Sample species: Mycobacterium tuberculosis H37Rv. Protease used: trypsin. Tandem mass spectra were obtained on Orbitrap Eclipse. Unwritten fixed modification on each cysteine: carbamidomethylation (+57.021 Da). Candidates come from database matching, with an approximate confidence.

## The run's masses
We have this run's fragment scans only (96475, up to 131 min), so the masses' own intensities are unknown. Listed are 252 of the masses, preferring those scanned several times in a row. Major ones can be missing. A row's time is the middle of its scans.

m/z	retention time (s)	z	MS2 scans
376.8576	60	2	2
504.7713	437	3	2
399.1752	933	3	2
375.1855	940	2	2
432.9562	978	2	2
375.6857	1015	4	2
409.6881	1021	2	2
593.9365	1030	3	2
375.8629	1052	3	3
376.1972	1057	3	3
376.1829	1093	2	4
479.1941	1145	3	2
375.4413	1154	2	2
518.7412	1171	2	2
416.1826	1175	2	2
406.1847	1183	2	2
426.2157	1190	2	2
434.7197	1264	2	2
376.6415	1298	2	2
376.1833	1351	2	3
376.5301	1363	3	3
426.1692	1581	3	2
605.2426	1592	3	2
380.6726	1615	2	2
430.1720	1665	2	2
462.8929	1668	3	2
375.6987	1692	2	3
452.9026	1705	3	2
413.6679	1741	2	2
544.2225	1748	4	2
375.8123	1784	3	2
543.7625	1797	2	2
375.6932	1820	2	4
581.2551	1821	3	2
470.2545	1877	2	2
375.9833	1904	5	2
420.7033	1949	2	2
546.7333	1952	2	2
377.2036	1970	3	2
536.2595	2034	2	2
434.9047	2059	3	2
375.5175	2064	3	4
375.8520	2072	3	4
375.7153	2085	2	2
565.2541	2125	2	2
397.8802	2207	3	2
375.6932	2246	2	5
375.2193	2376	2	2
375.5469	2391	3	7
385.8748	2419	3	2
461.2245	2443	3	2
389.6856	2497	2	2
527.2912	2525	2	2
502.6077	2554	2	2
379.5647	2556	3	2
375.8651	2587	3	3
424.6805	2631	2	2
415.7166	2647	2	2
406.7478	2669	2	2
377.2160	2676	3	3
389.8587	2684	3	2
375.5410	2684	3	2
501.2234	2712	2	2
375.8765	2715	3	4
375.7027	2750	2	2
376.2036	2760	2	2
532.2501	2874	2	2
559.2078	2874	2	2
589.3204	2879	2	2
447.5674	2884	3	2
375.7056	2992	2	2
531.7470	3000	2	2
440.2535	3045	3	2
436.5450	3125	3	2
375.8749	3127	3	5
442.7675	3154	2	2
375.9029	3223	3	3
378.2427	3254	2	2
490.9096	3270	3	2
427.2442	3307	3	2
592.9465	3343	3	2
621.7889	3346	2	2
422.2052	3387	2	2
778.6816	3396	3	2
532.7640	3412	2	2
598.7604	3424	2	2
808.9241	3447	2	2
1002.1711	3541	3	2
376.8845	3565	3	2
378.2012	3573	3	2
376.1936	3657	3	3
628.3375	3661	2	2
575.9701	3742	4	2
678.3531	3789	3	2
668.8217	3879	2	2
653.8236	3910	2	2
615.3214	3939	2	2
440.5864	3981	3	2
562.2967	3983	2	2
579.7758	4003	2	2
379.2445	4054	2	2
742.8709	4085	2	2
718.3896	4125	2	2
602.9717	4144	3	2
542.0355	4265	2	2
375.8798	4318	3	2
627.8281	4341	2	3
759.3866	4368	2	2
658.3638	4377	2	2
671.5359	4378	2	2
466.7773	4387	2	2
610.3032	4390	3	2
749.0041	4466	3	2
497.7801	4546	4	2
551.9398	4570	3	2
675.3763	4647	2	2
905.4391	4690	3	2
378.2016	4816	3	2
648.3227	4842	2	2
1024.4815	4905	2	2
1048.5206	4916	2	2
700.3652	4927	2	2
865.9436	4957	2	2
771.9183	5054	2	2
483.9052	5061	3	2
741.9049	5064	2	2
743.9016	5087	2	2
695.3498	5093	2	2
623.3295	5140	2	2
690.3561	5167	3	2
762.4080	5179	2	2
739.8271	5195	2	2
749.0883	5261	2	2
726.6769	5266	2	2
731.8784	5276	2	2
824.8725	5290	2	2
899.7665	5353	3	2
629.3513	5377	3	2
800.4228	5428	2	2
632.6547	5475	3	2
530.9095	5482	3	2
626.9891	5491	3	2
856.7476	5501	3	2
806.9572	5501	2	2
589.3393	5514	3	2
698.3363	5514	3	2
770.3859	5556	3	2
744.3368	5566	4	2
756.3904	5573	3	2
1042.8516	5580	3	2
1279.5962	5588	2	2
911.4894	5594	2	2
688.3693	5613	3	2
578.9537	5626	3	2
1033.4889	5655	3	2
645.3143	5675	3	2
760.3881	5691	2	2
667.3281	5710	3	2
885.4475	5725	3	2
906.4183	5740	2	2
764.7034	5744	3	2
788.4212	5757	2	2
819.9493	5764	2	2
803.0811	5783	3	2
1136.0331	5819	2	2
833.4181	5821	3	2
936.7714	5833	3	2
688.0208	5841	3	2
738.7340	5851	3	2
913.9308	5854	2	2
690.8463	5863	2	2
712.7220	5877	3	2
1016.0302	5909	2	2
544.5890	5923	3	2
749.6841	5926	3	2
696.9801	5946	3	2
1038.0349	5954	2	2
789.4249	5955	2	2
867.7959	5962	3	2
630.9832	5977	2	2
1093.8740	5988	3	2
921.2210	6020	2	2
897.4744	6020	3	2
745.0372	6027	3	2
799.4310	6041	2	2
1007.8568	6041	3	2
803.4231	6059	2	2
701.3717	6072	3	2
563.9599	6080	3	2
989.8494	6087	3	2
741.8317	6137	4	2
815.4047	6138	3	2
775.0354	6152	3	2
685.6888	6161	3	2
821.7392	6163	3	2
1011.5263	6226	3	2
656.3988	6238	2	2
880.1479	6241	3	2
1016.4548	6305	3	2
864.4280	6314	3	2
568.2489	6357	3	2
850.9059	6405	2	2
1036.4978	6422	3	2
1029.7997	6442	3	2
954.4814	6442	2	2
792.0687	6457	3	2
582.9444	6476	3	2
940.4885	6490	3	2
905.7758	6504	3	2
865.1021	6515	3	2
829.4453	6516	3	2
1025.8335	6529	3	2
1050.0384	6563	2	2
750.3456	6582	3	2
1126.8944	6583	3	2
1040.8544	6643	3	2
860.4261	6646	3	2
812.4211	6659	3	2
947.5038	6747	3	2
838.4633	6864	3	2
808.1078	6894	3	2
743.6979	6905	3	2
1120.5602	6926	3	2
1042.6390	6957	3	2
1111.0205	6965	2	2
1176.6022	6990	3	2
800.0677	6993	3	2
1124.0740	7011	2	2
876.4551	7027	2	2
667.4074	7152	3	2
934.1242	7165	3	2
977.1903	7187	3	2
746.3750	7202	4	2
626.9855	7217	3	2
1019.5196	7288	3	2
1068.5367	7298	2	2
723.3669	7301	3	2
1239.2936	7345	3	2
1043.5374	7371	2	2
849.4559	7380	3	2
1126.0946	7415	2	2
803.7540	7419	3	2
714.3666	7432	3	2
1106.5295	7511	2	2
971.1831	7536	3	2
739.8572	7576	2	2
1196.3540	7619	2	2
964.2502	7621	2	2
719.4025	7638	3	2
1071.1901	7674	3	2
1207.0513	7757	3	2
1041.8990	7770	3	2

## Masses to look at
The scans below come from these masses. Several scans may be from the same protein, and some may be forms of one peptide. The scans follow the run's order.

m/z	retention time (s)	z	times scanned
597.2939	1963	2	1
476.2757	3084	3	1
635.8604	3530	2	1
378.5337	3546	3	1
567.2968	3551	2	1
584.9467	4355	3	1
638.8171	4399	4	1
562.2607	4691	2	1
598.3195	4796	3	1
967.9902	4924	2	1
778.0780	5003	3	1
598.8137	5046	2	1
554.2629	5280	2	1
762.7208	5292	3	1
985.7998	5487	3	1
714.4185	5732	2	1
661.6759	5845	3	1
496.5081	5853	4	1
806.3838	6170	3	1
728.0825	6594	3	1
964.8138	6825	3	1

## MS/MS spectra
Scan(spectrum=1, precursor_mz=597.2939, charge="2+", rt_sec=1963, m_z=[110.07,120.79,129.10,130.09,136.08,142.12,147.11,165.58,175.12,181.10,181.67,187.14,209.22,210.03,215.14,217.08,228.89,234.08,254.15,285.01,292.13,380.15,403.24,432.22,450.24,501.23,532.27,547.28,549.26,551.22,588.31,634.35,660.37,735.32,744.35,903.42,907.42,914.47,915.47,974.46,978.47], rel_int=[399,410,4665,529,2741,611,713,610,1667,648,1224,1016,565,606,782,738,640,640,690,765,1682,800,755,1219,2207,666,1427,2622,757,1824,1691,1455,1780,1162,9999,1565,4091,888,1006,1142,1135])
Peak identities:
136.08	Y immonium
175.12	y1
432.22	b4-H2O
450.24	b4
501.23	b9-H2O++
532.27	y4
547.28	b5
744.35	y6
907.42	y7
First choice: GTKYPDEVER
Match confidence: 99%
Not ruled out: nothing close

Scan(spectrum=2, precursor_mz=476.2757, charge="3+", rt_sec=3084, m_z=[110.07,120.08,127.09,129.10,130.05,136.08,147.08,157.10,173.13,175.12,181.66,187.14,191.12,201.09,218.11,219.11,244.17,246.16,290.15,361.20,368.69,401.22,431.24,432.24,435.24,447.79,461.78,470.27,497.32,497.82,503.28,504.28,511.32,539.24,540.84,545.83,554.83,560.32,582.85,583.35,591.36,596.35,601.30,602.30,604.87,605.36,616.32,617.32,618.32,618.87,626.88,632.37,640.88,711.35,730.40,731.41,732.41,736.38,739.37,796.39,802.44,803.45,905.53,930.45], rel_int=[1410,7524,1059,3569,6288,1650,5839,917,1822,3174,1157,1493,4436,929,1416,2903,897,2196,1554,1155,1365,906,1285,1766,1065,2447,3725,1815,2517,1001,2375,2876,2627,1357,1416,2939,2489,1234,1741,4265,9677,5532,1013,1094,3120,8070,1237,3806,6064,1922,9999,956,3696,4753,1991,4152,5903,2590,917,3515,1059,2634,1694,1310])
Peak identities:
130.05	y1-NH3
147.08	y1
201.09	y2-NH3
218.11	y2
461.78	b9++
470.27	p-H2O+++
511.32	b10++
545.83	b11-H2O++
554.83	b11++
596.35	b12-H2O++
605.36	b12++
632.37	b13-NH3++
640.88	b13++
802.44	y8
905.53	b9-NH3
First choice: RGVGVRPSLVSTAQ
Match confidence: 90%
Not ruled out: nothing close

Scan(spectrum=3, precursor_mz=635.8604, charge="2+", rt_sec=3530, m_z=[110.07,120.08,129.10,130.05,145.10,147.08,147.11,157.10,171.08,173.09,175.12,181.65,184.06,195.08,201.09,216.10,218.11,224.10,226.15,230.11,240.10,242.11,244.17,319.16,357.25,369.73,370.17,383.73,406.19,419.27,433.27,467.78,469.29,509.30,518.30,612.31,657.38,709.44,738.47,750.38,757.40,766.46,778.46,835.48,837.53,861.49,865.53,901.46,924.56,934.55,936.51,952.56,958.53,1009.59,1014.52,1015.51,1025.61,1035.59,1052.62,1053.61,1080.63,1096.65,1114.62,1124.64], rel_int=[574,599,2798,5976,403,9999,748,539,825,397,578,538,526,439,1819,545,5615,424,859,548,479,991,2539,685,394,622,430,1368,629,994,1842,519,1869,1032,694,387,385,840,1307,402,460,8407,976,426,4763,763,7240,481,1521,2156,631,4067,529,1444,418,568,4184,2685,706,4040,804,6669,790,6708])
Compared with scan 2, this peptide measures about 156.10 Da lighter. Recurring here: that scan's y1 and y2. Moved by the same mass, divided by the ion's charge: that scan's b9++ to 383.73 (b8++ here), b10++ to 433.27 (b9++ here).
Peak identities:
129.10	a2
130.05	y1-NH3
145.10	internal TA-CO
147.08	y1
157.10	b2
173.09	internal TA
201.09	y2-NH3
218.11	y2
319.16	y3
383.73	b8++
406.19	y4
433.27	b9++
467.78	b10-H2O++
469.29	b5
518.30	b11-H2O++
738.47	a8
766.46	b8
837.53	a9
865.53	b9
924.56	a10
934.55	b10-H2O
952.56	b10
958.53	y9
1025.61	a11
1035.59	b11-H2O
1053.61	b11
1096.65	a12
1114.62	y11
1124.64	b12
First choice: GVGVRPSLVSTAQ
Match confidence: 99%
Not ruled out: nothing close

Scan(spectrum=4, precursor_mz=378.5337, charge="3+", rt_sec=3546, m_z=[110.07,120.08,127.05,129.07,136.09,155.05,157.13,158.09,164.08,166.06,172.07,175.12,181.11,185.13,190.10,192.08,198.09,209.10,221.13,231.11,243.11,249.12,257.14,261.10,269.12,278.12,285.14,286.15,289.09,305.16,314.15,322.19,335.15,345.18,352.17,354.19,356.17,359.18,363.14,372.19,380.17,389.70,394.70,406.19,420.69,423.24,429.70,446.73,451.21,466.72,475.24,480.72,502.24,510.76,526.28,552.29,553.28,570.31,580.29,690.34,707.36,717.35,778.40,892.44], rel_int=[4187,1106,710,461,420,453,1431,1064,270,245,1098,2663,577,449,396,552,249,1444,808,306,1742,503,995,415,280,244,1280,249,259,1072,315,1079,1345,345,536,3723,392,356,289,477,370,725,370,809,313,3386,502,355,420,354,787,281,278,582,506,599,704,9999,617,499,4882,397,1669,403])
Peak identities:
110.07	H immonium
120.08	F immonium
129.07	internal AG
157.13	a2
158.09	y1-NH3
172.07	internal GN
175.12	y1
181.11	internal AH-CO
185.13	b2
209.10	internal AH
221.13	internal FT-CO
231.11	internal FT-H2O
243.11	internal AGN
249.12	internal FT
257.14	internal HF-CO
285.14	internal HF
305.16	y2-NH3
314.15	internal AGNA
322.19	y2
345.18	y5-H2O++
354.19	y5++
356.17	internal AHF
380.17	internal GNAH
389.70	y6++
423.24	y3
446.73	y7++
466.72	y8-NH3++
475.24	y8++
502.24	y9-NH3++
510.76	y9++
552.29	y4-H2O
553.28	y4-NH3
570.31	y4
690.34	y5-NH3
707.36	y5
778.40	y6
892.44	y7
First choice: LAGNAHFTFR
Match confidence: 99%
Not ruled out: nothing close

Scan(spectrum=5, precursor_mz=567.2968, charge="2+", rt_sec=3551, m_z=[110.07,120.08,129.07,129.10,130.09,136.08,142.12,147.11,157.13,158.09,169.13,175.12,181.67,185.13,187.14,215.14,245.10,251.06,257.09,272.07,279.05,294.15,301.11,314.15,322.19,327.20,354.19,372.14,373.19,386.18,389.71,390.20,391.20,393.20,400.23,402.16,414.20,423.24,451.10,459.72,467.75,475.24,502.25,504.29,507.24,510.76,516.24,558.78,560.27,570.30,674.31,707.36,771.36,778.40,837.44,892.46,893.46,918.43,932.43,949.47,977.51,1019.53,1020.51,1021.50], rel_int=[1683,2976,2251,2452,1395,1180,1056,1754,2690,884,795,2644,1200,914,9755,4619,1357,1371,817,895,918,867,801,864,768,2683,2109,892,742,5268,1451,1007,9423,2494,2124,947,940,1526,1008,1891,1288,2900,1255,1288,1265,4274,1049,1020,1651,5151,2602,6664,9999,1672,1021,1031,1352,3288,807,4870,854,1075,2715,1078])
The same neutral mass as scan 4, in a different charge state and at about the same time. Shared peaks include that scan's y3, y4, y5, y5++, y6, y6++, y8++ and y9++.
Peak identities:
110.07	H immonium
120.08	F immonium
157.13	a2
158.09	y1-NH3
175.12	y1
185.13	b2
314.15	internal AGNA
322.19	y2
354.19	y5++
386.18	internal HFT
389.71	y6++
423.24	y3
475.24	y8++
502.25	y9-NH3++
510.76	y9++
558.78	p-NH3++
570.30	y4
707.36	y5
778.40	y6
932.43	y8-NH3
949.47	y8
1020.51	y9
First choice: LAGNAHFTFR
Match confidence: 99%
Not ruled out: nothing close

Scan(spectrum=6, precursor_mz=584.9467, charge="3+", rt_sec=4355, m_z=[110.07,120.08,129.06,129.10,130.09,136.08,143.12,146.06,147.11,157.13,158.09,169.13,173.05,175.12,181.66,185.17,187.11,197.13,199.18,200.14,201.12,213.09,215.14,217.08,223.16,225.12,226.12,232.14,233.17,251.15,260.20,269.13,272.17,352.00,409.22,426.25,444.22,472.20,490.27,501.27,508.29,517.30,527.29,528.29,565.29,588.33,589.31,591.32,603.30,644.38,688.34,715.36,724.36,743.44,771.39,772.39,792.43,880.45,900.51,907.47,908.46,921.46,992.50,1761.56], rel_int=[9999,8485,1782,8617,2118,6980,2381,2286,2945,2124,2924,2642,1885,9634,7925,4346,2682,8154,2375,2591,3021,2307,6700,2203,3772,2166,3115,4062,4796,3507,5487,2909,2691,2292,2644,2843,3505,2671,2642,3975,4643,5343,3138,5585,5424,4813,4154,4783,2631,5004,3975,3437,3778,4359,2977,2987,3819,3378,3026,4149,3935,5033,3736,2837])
Peak identities:
110.07	H immonium
120.08	F immonium
129.10	y1-H2O
130.09	y1-NH3
136.08	Y immonium
147.11	y1
215.14	a2
225.12	b2-H2O
260.20	y2
472.20	b8-H2O++
517.30	y5
565.29	y11++
588.33	y6
792.43	y8
921.46	y9
992.50	y10
First choice: ELAYM(+15.99)HAEGFAAGELK
Match confidence: 99%
Not ruled out: nothing close

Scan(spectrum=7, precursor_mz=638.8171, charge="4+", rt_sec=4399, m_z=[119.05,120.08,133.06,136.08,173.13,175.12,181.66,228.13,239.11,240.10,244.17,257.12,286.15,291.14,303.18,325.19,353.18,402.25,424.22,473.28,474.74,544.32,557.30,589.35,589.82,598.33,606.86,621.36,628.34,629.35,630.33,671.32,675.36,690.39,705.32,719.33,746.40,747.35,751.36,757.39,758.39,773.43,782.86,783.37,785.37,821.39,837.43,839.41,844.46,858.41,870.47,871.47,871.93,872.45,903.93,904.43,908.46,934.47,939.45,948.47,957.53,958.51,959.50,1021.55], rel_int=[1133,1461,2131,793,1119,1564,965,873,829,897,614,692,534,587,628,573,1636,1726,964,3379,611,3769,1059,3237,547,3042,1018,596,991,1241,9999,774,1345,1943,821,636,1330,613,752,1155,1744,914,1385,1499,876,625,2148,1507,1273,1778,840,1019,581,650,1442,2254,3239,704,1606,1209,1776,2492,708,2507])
Peak identities:
136.08	Y immonium
175.12	y1
286.15	y2-NH3
303.18	y2
402.25	y3
473.28	y4
544.32	y5
671.32	b6
675.36	y6
746.40	y7
747.35	b14++
782.86	b15++
783.37	b15++ isotope
839.41	b16++
858.41	y8-NH3
903.93	b17++
904.43	b17++ isotope
939.45	b18++
First choice: AYLDHAATTPM(+15.99)HPAAIEAMAAVQR
Match confidence: 90%
Not ruled out: nothing close
Further peaks fit a co-eluting peptide: GGGFSLEAPEGVR [z=2] - y5 557.30, y6 628.34, b8 719.33, y7 757.39, y8 870.47

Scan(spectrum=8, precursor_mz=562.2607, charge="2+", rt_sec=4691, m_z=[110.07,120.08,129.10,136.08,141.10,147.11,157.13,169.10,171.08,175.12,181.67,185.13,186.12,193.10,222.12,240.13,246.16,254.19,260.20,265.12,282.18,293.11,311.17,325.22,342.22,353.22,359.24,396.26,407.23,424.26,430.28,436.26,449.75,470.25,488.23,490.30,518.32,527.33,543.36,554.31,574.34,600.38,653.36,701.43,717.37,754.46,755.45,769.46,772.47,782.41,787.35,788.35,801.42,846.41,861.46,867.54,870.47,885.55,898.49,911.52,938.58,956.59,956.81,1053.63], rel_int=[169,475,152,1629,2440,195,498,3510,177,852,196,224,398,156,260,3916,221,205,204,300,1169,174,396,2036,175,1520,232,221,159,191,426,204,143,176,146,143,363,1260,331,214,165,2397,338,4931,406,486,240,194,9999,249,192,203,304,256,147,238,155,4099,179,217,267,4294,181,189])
Peak identities:
120.08	F immonium
129.10	y1-H2O
136.08	Y immonium
147.11	y1
260.20	y2
407.23	y3
490.30	y4-CH4SO
653.36	y5-CH4SO
717.37	y5
782.41	y6-CH4SO
846.41	y6
First choice: GGYEYFM(+15.99)LK
Match confidence: 90%
Not ruled out: nothing close
Further peaks fit a co-eluting peptide: APAIATGLALAR [z=2] - b2 169.10, y1 175.12, b3 240.13, y2 246.16, b4 353.22, y3 359.24, b5 424.26, y4 430.28, y5 543.36, y6 600.38, y7 701.43, y8 772.47, y9 885.55, y10 956.59, y11 1053.63

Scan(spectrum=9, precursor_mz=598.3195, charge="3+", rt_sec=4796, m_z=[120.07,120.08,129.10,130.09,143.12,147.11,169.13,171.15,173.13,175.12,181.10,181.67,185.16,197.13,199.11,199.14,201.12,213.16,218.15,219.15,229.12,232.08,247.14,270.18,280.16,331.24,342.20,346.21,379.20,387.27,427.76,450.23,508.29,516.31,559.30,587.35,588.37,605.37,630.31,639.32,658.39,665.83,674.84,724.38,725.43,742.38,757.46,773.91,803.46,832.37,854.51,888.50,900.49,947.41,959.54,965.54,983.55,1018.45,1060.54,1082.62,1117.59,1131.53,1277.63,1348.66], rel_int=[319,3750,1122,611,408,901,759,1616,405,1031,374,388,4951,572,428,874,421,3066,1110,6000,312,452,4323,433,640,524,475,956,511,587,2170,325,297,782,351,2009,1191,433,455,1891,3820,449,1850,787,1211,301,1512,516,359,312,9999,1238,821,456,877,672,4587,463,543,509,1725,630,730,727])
Peak identities:
120.08	F immonium
129.10	y1-H2O
130.09	y1-NH3
147.11	y1
171.15	internal VV-CO
199.14	internal VV
201.12	y2-NH3
218.15	y2
219.15	a2
232.08	internal AC
247.14	b2
270.18	internal VVA
331.24	y3
346.21	b3
516.31	b5
559.30	y11++
588.37	y6
630.31	y12-H2O++
639.32	y12++
665.83	y13-H2O++
674.84	y13++
724.38	y14++
725.43	y7
773.91	y15++
888.50	y8
959.54	y9
1117.59	y11
1277.63	y12
1348.66	y13
First choice: VFVVACGTAYHSGLLAK
Match confidence: 99%
Not ruled out: nothing close
Further peaks fit a co-eluting peptide: IVEPVAAELVR [z=2] - y1 175.12, b2 213.16, b3 342.20, y3 387.27, y5 587.35, y6 658.39, y7 757.46, y8 854.51, y9 983.55, y10 1082.62

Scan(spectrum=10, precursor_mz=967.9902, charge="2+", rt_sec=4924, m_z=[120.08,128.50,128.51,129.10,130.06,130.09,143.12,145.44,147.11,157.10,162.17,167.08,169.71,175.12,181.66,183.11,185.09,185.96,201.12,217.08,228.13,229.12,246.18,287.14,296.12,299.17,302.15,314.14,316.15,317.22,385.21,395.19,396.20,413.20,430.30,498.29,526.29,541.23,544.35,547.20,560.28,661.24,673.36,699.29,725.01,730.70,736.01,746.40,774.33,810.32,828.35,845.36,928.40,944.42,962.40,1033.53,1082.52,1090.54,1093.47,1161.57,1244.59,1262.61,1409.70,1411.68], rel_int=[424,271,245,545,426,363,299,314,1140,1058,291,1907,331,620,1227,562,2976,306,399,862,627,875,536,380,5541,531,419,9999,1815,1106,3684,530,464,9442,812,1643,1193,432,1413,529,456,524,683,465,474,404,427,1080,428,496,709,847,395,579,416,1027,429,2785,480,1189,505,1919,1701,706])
Peak identities:
120.08	F immonium
129.10	y1-H2O
130.09	y1-NH3
147.11	y1
157.10	a2
167.08	b2-H2O
185.09	b2
201.12	internal EV-CO
217.08	internal SE
228.13	internal NL
229.12	internal EV
246.18	y2
287.14	internal TAGG
296.12	b3-H2O
299.17	internal NLA
314.14	b3
316.15	internal SEV
317.22	y3
385.21	a4
395.19	b4-H2O
413.20	b4
430.30	y4
498.29	a5
526.29	b5
544.35	y5
673.36	b6
746.40	y7
1033.53	y10
1090.54	y11
1161.57	y12
1262.61	y13
1409.70	y14
First choice: PSEVIFTAGGTESDNLAVK
Match confidence: 99%
Not ruled out: nothing close

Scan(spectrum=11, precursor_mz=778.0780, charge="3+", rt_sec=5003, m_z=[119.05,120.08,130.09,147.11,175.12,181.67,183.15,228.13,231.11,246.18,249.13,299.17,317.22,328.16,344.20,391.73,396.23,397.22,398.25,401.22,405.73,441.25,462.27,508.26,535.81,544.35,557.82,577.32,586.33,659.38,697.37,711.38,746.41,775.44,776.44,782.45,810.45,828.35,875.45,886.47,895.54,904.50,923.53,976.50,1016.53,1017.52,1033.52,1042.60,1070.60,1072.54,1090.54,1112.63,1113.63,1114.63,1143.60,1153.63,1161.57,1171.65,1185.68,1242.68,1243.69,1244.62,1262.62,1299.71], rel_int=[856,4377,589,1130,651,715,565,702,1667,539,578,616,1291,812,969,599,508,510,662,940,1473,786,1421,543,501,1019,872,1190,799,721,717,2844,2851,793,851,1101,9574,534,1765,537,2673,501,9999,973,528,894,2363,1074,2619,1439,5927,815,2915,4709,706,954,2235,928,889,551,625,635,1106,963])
Against scan 10, this peptide measures about 397.25 Da heavier. Recurring here: that scan's y2, y3, y5, y7, y10, y11, y12 and y13. Shifted by that mass: scan 10's b3 to 711.38 (b7 here), b4 to 810.45 (b8 here), b5 to 923.53 (b9 here), b6 to 1070.60 (b10 here).
Peak identities:
120.08	F immonium
130.09	y1-NH3
147.11	y1
228.13	internal NL
231.11	internal FT-H2O
246.18	y2
249.13	internal FT
299.17	internal NLA
317.22	y3
398.25	b4
405.73	b8++
462.27	b9++
508.26	y10-H2O++
535.81	b10++
544.35	y5
577.32	b11-H2O++
586.33	b11++
659.38	y6
711.38	b7
746.41	y7
782.45	a8
810.45	b8
875.45	y8
895.54	a9
923.53	b9
976.50	y9
1033.52	y10
1070.60	b10
1090.54	y11
1153.63	b11-H2O
1161.57	y12
1171.65	b11
1242.68	b12
1243.69	b12 isotope
1244.62	y13-H2O
1262.62	y13
1299.71	b13
First choice: LGARPSEVIFTAGGTESDNLAVK
Match confidence: 99%
Not ruled out: nothing close

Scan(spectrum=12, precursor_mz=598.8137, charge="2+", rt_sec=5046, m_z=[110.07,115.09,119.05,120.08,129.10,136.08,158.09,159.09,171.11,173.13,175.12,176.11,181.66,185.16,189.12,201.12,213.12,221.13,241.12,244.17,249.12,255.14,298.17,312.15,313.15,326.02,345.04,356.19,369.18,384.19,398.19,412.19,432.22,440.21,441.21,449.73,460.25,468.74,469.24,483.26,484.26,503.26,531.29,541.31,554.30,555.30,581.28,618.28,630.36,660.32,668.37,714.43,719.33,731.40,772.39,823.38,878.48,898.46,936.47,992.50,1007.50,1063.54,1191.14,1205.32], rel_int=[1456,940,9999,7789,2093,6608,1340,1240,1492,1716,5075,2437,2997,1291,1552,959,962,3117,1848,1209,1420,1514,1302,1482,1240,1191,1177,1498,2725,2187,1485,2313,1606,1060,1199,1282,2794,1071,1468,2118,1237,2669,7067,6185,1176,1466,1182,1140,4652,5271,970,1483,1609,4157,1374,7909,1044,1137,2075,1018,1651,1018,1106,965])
Peak identities:
136.08	Y immonium
171.11	y2-H2O
189.12	y2
412.19	b7++
468.74	b8++
469.24	b8++ isotope
660.32	b6
823.38	b7
936.47	b8
1007.50	b9
First choice: M(+15.99)RDAVAYLAAV via the M+1 peak
Match confidence: 45%
Not ruled out: nothing close

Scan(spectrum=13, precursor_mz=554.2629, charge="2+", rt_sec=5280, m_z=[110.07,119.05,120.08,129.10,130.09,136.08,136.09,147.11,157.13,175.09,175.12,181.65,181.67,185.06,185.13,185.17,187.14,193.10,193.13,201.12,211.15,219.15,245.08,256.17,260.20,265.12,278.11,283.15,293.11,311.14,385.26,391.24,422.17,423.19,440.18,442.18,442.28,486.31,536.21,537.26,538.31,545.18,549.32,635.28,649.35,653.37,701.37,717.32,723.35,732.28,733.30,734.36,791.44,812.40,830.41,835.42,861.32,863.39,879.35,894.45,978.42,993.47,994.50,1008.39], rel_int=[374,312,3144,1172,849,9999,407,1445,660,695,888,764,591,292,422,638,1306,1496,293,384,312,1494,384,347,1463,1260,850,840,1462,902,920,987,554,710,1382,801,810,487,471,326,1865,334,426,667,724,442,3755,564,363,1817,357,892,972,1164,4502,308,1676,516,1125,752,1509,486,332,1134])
Relative to scan 8, the neutral mass is about 16.00 Da lighter. Shared peaks include that scan's y1 and y2. Shifted by that mass: scan 8's y3 to 391.24, y5 to 701.37, y6 to 830.41.
Peak identities:
120.08	F immonium
129.10	y1-H2O
130.09	y1-NH3
136.08	Y immonium
147.11	y1
260.20	y2
265.12	internal YE-CO
278.11	b3
283.15	internal YF-CO
293.11	internal YE
311.14	internal YF
391.24	y3
422.17	internal EYF-H2O
440.18	internal EYF
442.18	internal YFM
538.31	y4
701.37	y5
812.40	y6-H2O
830.41	y6
993.47	y7
First choice: GGYEYFMLK
Match confidence: 99%
Not ruled out: nothing close

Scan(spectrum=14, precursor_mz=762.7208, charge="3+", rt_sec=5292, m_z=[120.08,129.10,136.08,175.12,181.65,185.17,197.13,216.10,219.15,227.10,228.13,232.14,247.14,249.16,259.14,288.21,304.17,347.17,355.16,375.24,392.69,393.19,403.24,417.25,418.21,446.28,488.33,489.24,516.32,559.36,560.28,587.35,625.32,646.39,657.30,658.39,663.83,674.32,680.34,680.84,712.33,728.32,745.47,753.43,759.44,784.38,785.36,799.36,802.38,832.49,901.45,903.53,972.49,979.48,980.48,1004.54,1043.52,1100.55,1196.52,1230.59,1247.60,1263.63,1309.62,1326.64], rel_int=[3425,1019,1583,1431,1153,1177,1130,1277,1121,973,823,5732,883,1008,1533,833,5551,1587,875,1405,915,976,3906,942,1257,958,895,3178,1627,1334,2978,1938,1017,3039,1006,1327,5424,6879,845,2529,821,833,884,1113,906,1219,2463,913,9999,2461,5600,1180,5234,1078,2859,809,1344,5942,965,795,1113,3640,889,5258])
Peak identities:
120.08	F immonium
129.10	a2
175.12	y1
219.15	internal VF-CO
227.10	internal PE
228.13	internal VQ
232.14	y2
247.14	internal VF
304.17	b3
347.17	y3
355.16	internal PEGA
375.24	a4
392.69	y8-H2O++
403.24	b4
418.21	y4
488.33	a5
489.24	y5
516.32	b5
560.28	y6
587.35	b6
657.30	y7-NH3
658.39	b7
663.83	y14++
674.32	y7
712.33	y15-NH3++
759.44	b8
784.38	y8-H2O
785.36	y8-NH3
802.38	y8
901.45	y9
972.49	y10
1043.52	y11
1100.55	y12
1309.62	y14-NH3
1326.64	y14
First choice: GVFVLAATSNPEGAAVQNAAADGR
Match confidence: 99%
Not ruled out: nothing close
Further peaks fit a co-eluting peptide: LVPVAGDSAGGVGSDTASVSLTGIR [z=3] - y2 288.21, y4 446.28, y5 559.36, y6 646.39, y8 832.49, y9 903.53

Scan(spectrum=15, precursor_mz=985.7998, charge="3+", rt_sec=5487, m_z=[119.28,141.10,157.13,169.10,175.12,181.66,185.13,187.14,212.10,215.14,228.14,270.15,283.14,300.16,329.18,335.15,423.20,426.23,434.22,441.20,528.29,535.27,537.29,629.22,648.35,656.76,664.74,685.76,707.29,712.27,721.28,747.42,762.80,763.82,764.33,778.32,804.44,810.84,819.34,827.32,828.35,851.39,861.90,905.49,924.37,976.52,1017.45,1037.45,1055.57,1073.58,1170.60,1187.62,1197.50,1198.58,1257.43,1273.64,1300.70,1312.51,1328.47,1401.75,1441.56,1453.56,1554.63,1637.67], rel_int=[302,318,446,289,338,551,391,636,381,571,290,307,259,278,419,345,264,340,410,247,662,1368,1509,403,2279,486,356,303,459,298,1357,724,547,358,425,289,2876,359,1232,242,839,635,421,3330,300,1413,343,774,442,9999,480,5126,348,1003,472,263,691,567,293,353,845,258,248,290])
Peak identities:
141.10	internal PA-CO
157.13	a2
169.10	internal PA
175.12	y1
185.13	b2
187.14	internal LT-CO
212.10	internal NP
215.14	internal LT
228.14	internal IN
270.15	internal PAT
283.14	internal NPA
300.16	b3
329.18	internal TIN
335.15	y2
423.20	internal EVHG
426.23	internal TINP
434.22	y3
528.29	y10-H2O++
535.27	y4
537.29	y10++
648.35	y5
656.76	b12++
721.28	b13++
747.42	y6
804.44	y7
819.34	b15-H2O++
828.35	b15++
851.39	b8
905.49	y8
976.52	y9
1017.45	b19-NH3++
1037.45	b10
1055.57	y10-H2O
1073.58	y10
1170.60	y11-NH3
1187.62	y11
1300.70	y12
1312.51	b12
1401.75	y13
1441.56	b13
1554.63	b14
1637.67	b15-H2O
First choice: LADGEEVHGECDELTINPATGVLTVCR
Match confidence: 99%
Not ruled out: nothing close

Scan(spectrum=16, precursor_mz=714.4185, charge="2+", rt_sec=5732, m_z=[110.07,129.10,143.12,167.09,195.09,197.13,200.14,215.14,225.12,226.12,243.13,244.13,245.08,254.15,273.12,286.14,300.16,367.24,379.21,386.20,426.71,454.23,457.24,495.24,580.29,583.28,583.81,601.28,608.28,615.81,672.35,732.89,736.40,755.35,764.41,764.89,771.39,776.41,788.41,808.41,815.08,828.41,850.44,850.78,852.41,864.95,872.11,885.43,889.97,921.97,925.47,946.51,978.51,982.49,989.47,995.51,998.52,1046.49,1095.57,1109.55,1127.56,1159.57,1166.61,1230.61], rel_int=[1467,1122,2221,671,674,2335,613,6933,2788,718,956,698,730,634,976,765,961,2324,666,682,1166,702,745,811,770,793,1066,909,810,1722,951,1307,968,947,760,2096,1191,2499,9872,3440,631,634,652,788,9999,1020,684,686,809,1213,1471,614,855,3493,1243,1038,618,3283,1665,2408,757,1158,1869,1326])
Peak identities: none
First choice: not identified
A peptide near this m/z would explain some peaks: ELGIDEDKLNISGGAIALGHPFGM(+15.99)TGAR [z=4] - b2 243.13, b3 300.16, y6 608.28, y7 755.35, y8 852.41, y9 989.47, y10 1046.49, b10 1127.56, y11 1159.57, y12 1230.61

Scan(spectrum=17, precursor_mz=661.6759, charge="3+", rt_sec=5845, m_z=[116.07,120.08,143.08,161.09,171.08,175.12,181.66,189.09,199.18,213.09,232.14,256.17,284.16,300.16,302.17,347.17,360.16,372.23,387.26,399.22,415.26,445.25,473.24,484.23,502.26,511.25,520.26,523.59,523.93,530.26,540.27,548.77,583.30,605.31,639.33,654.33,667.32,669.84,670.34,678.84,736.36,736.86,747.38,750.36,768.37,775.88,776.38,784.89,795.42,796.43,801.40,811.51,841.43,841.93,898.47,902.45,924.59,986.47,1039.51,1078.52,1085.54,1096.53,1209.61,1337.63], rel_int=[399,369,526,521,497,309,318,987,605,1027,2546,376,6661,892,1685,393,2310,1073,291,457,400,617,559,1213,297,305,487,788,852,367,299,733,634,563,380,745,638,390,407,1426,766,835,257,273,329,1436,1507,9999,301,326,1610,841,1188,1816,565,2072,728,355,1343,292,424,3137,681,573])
Peak identities:
120.08	F immonium
161.09	a2
171.08	b2-H2O
175.12	y1
189.09	b2
213.09	internal PD
232.14	y2
284.16	b3-H2O
302.17	b3
347.17	y3
360.16	internal PDF
387.26	a4
415.26	b4
473.24	internal IPDF
484.23	y4
511.25	y9-H2O++
520.26	y9++
530.26	internal PDFIG
548.77	y10++
583.30	y5
605.31	y11++
654.33	y6
667.32	internal PDFIGH
669.84	y12-H2O++
670.34	y12-H2O++ isotope
678.84	y12++
736.36	y13++
736.86	y13++ isotope
775.88	y14-H2O++
776.38	y14-H2O++ isotope
784.89	y14++
801.40	y7
841.43	y15++
841.93	y15++ isotope
902.45	y8
1039.51	y9
1078.52	y10-H2O
1096.53	y10
1209.61	y11
First choice: STIIPDFIGHTFAVHDGR
Match confidence: 99%
Not ruled out: nothing close
Further peaks fit a co-eluting peptide: ADLVIGAVLVPGAK [z=2] - b3 300.16, y4 372.23, b4 399.22, y9 811.51, y10 924.59

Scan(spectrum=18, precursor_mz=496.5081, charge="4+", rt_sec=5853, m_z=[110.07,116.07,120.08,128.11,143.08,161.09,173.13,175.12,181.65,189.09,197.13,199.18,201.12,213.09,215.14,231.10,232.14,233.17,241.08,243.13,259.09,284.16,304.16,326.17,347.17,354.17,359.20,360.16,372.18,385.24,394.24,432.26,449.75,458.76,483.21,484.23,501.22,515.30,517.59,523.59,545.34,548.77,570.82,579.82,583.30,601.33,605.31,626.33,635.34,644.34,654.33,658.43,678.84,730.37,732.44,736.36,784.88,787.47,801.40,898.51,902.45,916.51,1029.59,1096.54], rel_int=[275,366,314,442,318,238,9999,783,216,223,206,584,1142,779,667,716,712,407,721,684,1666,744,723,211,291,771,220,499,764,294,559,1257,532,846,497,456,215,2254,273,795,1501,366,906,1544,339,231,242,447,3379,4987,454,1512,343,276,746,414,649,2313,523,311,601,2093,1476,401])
The same neutral mass as scan 17, in a different charge state and at about the same time. Recurring here: scan 17's y7, y8, y10, y10++, y11++, y12++, y13++ and y14++.
Peak identities:
110.07	H immonium
120.08	F immonium
161.09	a2
175.12	y1
189.09	b2
232.14	y2
284.16	b3-H2O
347.17	y3
484.23	y4
523.59	y14+++
548.77	y10++
583.30	y5
605.31	y11++
654.33	y6
678.84	y12++
736.36	y13++
784.88	y14++
801.40	y7
902.45	y8
1096.54	y10
First choice: STIIPDFIGHTFAVHDGR
Match confidence: 99%
Not ruled out: nothing close
Further peaks fit a co-eluting peptide: SIEELEELLKER [z=3] - b2 201.12, y2 304.16, y3 432.26, y4 545.34, y5 658.43, y6 787.47, y7 916.51, y8 1029.59

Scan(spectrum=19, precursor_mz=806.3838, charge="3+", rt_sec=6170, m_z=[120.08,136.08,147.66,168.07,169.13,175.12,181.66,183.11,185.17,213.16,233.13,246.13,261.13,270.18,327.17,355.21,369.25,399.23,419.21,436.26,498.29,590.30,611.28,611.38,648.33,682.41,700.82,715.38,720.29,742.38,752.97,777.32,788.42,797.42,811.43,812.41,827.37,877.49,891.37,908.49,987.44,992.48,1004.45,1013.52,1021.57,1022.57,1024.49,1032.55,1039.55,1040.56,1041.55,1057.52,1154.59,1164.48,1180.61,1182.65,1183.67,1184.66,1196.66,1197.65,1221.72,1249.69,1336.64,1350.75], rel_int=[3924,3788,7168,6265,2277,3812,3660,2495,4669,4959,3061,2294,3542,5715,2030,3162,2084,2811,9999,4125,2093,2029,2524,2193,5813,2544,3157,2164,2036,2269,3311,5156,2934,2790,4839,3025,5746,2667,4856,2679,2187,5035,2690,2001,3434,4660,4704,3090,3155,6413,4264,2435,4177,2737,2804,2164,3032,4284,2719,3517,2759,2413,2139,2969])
Peak identities:
175.12	y1
185.17	a2
213.16	b2
270.18	internal GVL
355.21	y3-CH4SO
399.23	b4
419.21	y3
498.29	b5
611.38	b6
682.41	b7
720.29	y6
777.32	y7
827.37	y8-CH4SO
891.37	y8
1004.45	y9
1021.57	b10-H2O
1039.55	b10
1154.59	b11
1164.48	y10
First choice: LVEGVLAEIDDVCLNGADDPM(+15.99)R
Match confidence: 99%
Not ruled out: nothing close

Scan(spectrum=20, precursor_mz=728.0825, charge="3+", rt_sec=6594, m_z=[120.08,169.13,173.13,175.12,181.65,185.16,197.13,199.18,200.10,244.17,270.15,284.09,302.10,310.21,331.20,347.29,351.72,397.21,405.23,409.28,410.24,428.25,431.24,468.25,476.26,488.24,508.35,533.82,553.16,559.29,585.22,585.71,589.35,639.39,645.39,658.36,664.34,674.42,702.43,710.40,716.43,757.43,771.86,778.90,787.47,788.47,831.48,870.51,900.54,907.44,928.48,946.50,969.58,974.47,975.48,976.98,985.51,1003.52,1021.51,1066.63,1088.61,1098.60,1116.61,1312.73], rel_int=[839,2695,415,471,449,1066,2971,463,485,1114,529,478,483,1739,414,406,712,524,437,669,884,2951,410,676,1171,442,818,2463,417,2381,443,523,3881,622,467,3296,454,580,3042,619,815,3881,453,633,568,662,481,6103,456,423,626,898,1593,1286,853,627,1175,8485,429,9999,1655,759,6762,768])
Peak identities:
169.13	internal PV-CO
197.13	internal PV
244.17	y2
284.09	internal EDG-H2O
302.10	internal EDG
310.21	internal LPV
331.20	y3
351.72	b7++
405.23	b4
409.28	internal PVIV
410.24	y4-H2O
428.25	y4
476.26	b5
508.35	internal PIALI
533.82	y10++
559.29	y5
589.35	b6
639.39	internal PVIVVM
658.36	y6
702.43	b7
757.43	y7
831.48	b8
870.51	y8
946.50	b9
969.58	y9
985.51	b10-H2O
1003.52	b10
1066.63	y10
1088.61	a11
1098.60	b11-H2O
1116.61	b11
1312.73	b13
First choice: HGPIALIEDGLPVIVVMPSPK
Match confidence: 99%
Not ruled out: nothing close

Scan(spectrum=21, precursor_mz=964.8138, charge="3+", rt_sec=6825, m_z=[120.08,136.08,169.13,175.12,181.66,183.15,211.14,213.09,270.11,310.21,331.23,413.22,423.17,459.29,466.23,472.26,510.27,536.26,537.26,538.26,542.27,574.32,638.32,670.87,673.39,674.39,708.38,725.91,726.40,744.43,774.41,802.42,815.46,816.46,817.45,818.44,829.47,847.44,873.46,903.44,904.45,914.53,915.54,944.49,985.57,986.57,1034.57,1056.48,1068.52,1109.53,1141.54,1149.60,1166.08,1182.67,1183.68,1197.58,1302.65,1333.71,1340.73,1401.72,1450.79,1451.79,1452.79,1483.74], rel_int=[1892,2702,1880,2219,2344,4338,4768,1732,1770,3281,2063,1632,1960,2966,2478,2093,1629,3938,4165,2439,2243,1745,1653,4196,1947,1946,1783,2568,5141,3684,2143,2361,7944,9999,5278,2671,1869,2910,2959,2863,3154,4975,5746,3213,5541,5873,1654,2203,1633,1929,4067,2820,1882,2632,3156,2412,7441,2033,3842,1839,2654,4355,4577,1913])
Peak identities:
120.08	F immonium
175.12	y1
413.22	y3
542.27	y4
638.32	y5-NH3
802.42	y6
873.46	y7
944.49	y8
1197.58	y22++
1302.65	y12
1401.72	y13
First choice: STPLVLGIGDNEM(+15.99)FVGSDVAAFIEHTR via the M+1 peak
Match confidence: 75%
Not ruled out: STPLVLGIGDN(+0.98)EM(+15.99)FVGSDVAAFIEHTR 10%
A deamidated peptide is hard to tell from a heavier isotope of the unmodified one.

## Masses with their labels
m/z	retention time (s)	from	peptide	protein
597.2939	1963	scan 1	GTKYPDEVER	glmS
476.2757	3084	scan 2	RGVGVRPSLVSTAQ	Rv2386A
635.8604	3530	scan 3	GVGVRPSLVSTAQ	Rv2386A
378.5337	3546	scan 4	LAGNAHFTFR	iscS
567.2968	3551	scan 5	LAGNAHFTFR	iscS
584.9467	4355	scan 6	ELAYM(+15.99)HAEGFAAGELK	glmS
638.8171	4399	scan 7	AYLDHAATTPM(+15.99)HPAAIEAMAAVQR	iscS
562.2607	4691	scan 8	GGYEYFM(+15.99)LK	glmS
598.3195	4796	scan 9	VFVVACGTAYHSGLLAK	glmS
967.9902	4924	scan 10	PSEVIFTAGGTESDNLAVK	iscS
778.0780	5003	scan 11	LGARPSEVIFTAGGTESDNLAVK	iscS
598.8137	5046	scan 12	M(+15.99)RDAVAYLAAV via the M+1 peak (only a guess)	pyrF, if the peptide is right
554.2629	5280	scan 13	GGYEYFMLK	glmS
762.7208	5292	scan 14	GVFVLAATSNPEGAAVQNAAADGR	pyrF
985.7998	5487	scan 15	LADGEEVHGECDELTINPATGVLTVCR	Rv2386A
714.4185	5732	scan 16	unknown	-
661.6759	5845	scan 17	STIIPDFIGHTFAVHDGR	rpsS
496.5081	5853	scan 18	STIIPDFIGHTFAVHDGR	rpsS
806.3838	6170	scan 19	LVEGVLAEIDDVCLNGADDPM(+15.99)R	iscS
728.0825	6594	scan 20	HGPIALIEDGLPVIVVMPSPK	glmS
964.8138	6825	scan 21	STPLVLGIGDNEM(+15.99)FVGSDVAAFIEHTR via the M+1 peak (uncertain)	glmS

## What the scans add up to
- Scans 1, 6, 8, 9, 13, 20 and 21: 6 peptides of Glutamine--fructose-6-phosphate aminotransferase [isomerizing] (glmS, P9WN49). These scans cover residues 183-209, 259-267, 307-323, 435-444 and 500-536 of its 624 residues.
- Scans 2, 3 and 15: 3 peptides of Uncharacterized protein Rv2386A/RVBD_2386A (Rv2386A, I6YD99). These scans cover residues 6-32 and 56-69 of its 69 residues.
- Scans 4, 5, 7, 10, 11 and 19: 5 peptides of IscS-like cysteine desulfurase (iscS, P9WQ71). These scans cover residues 2-25, 55-77 and 274-305 of its 393 residues.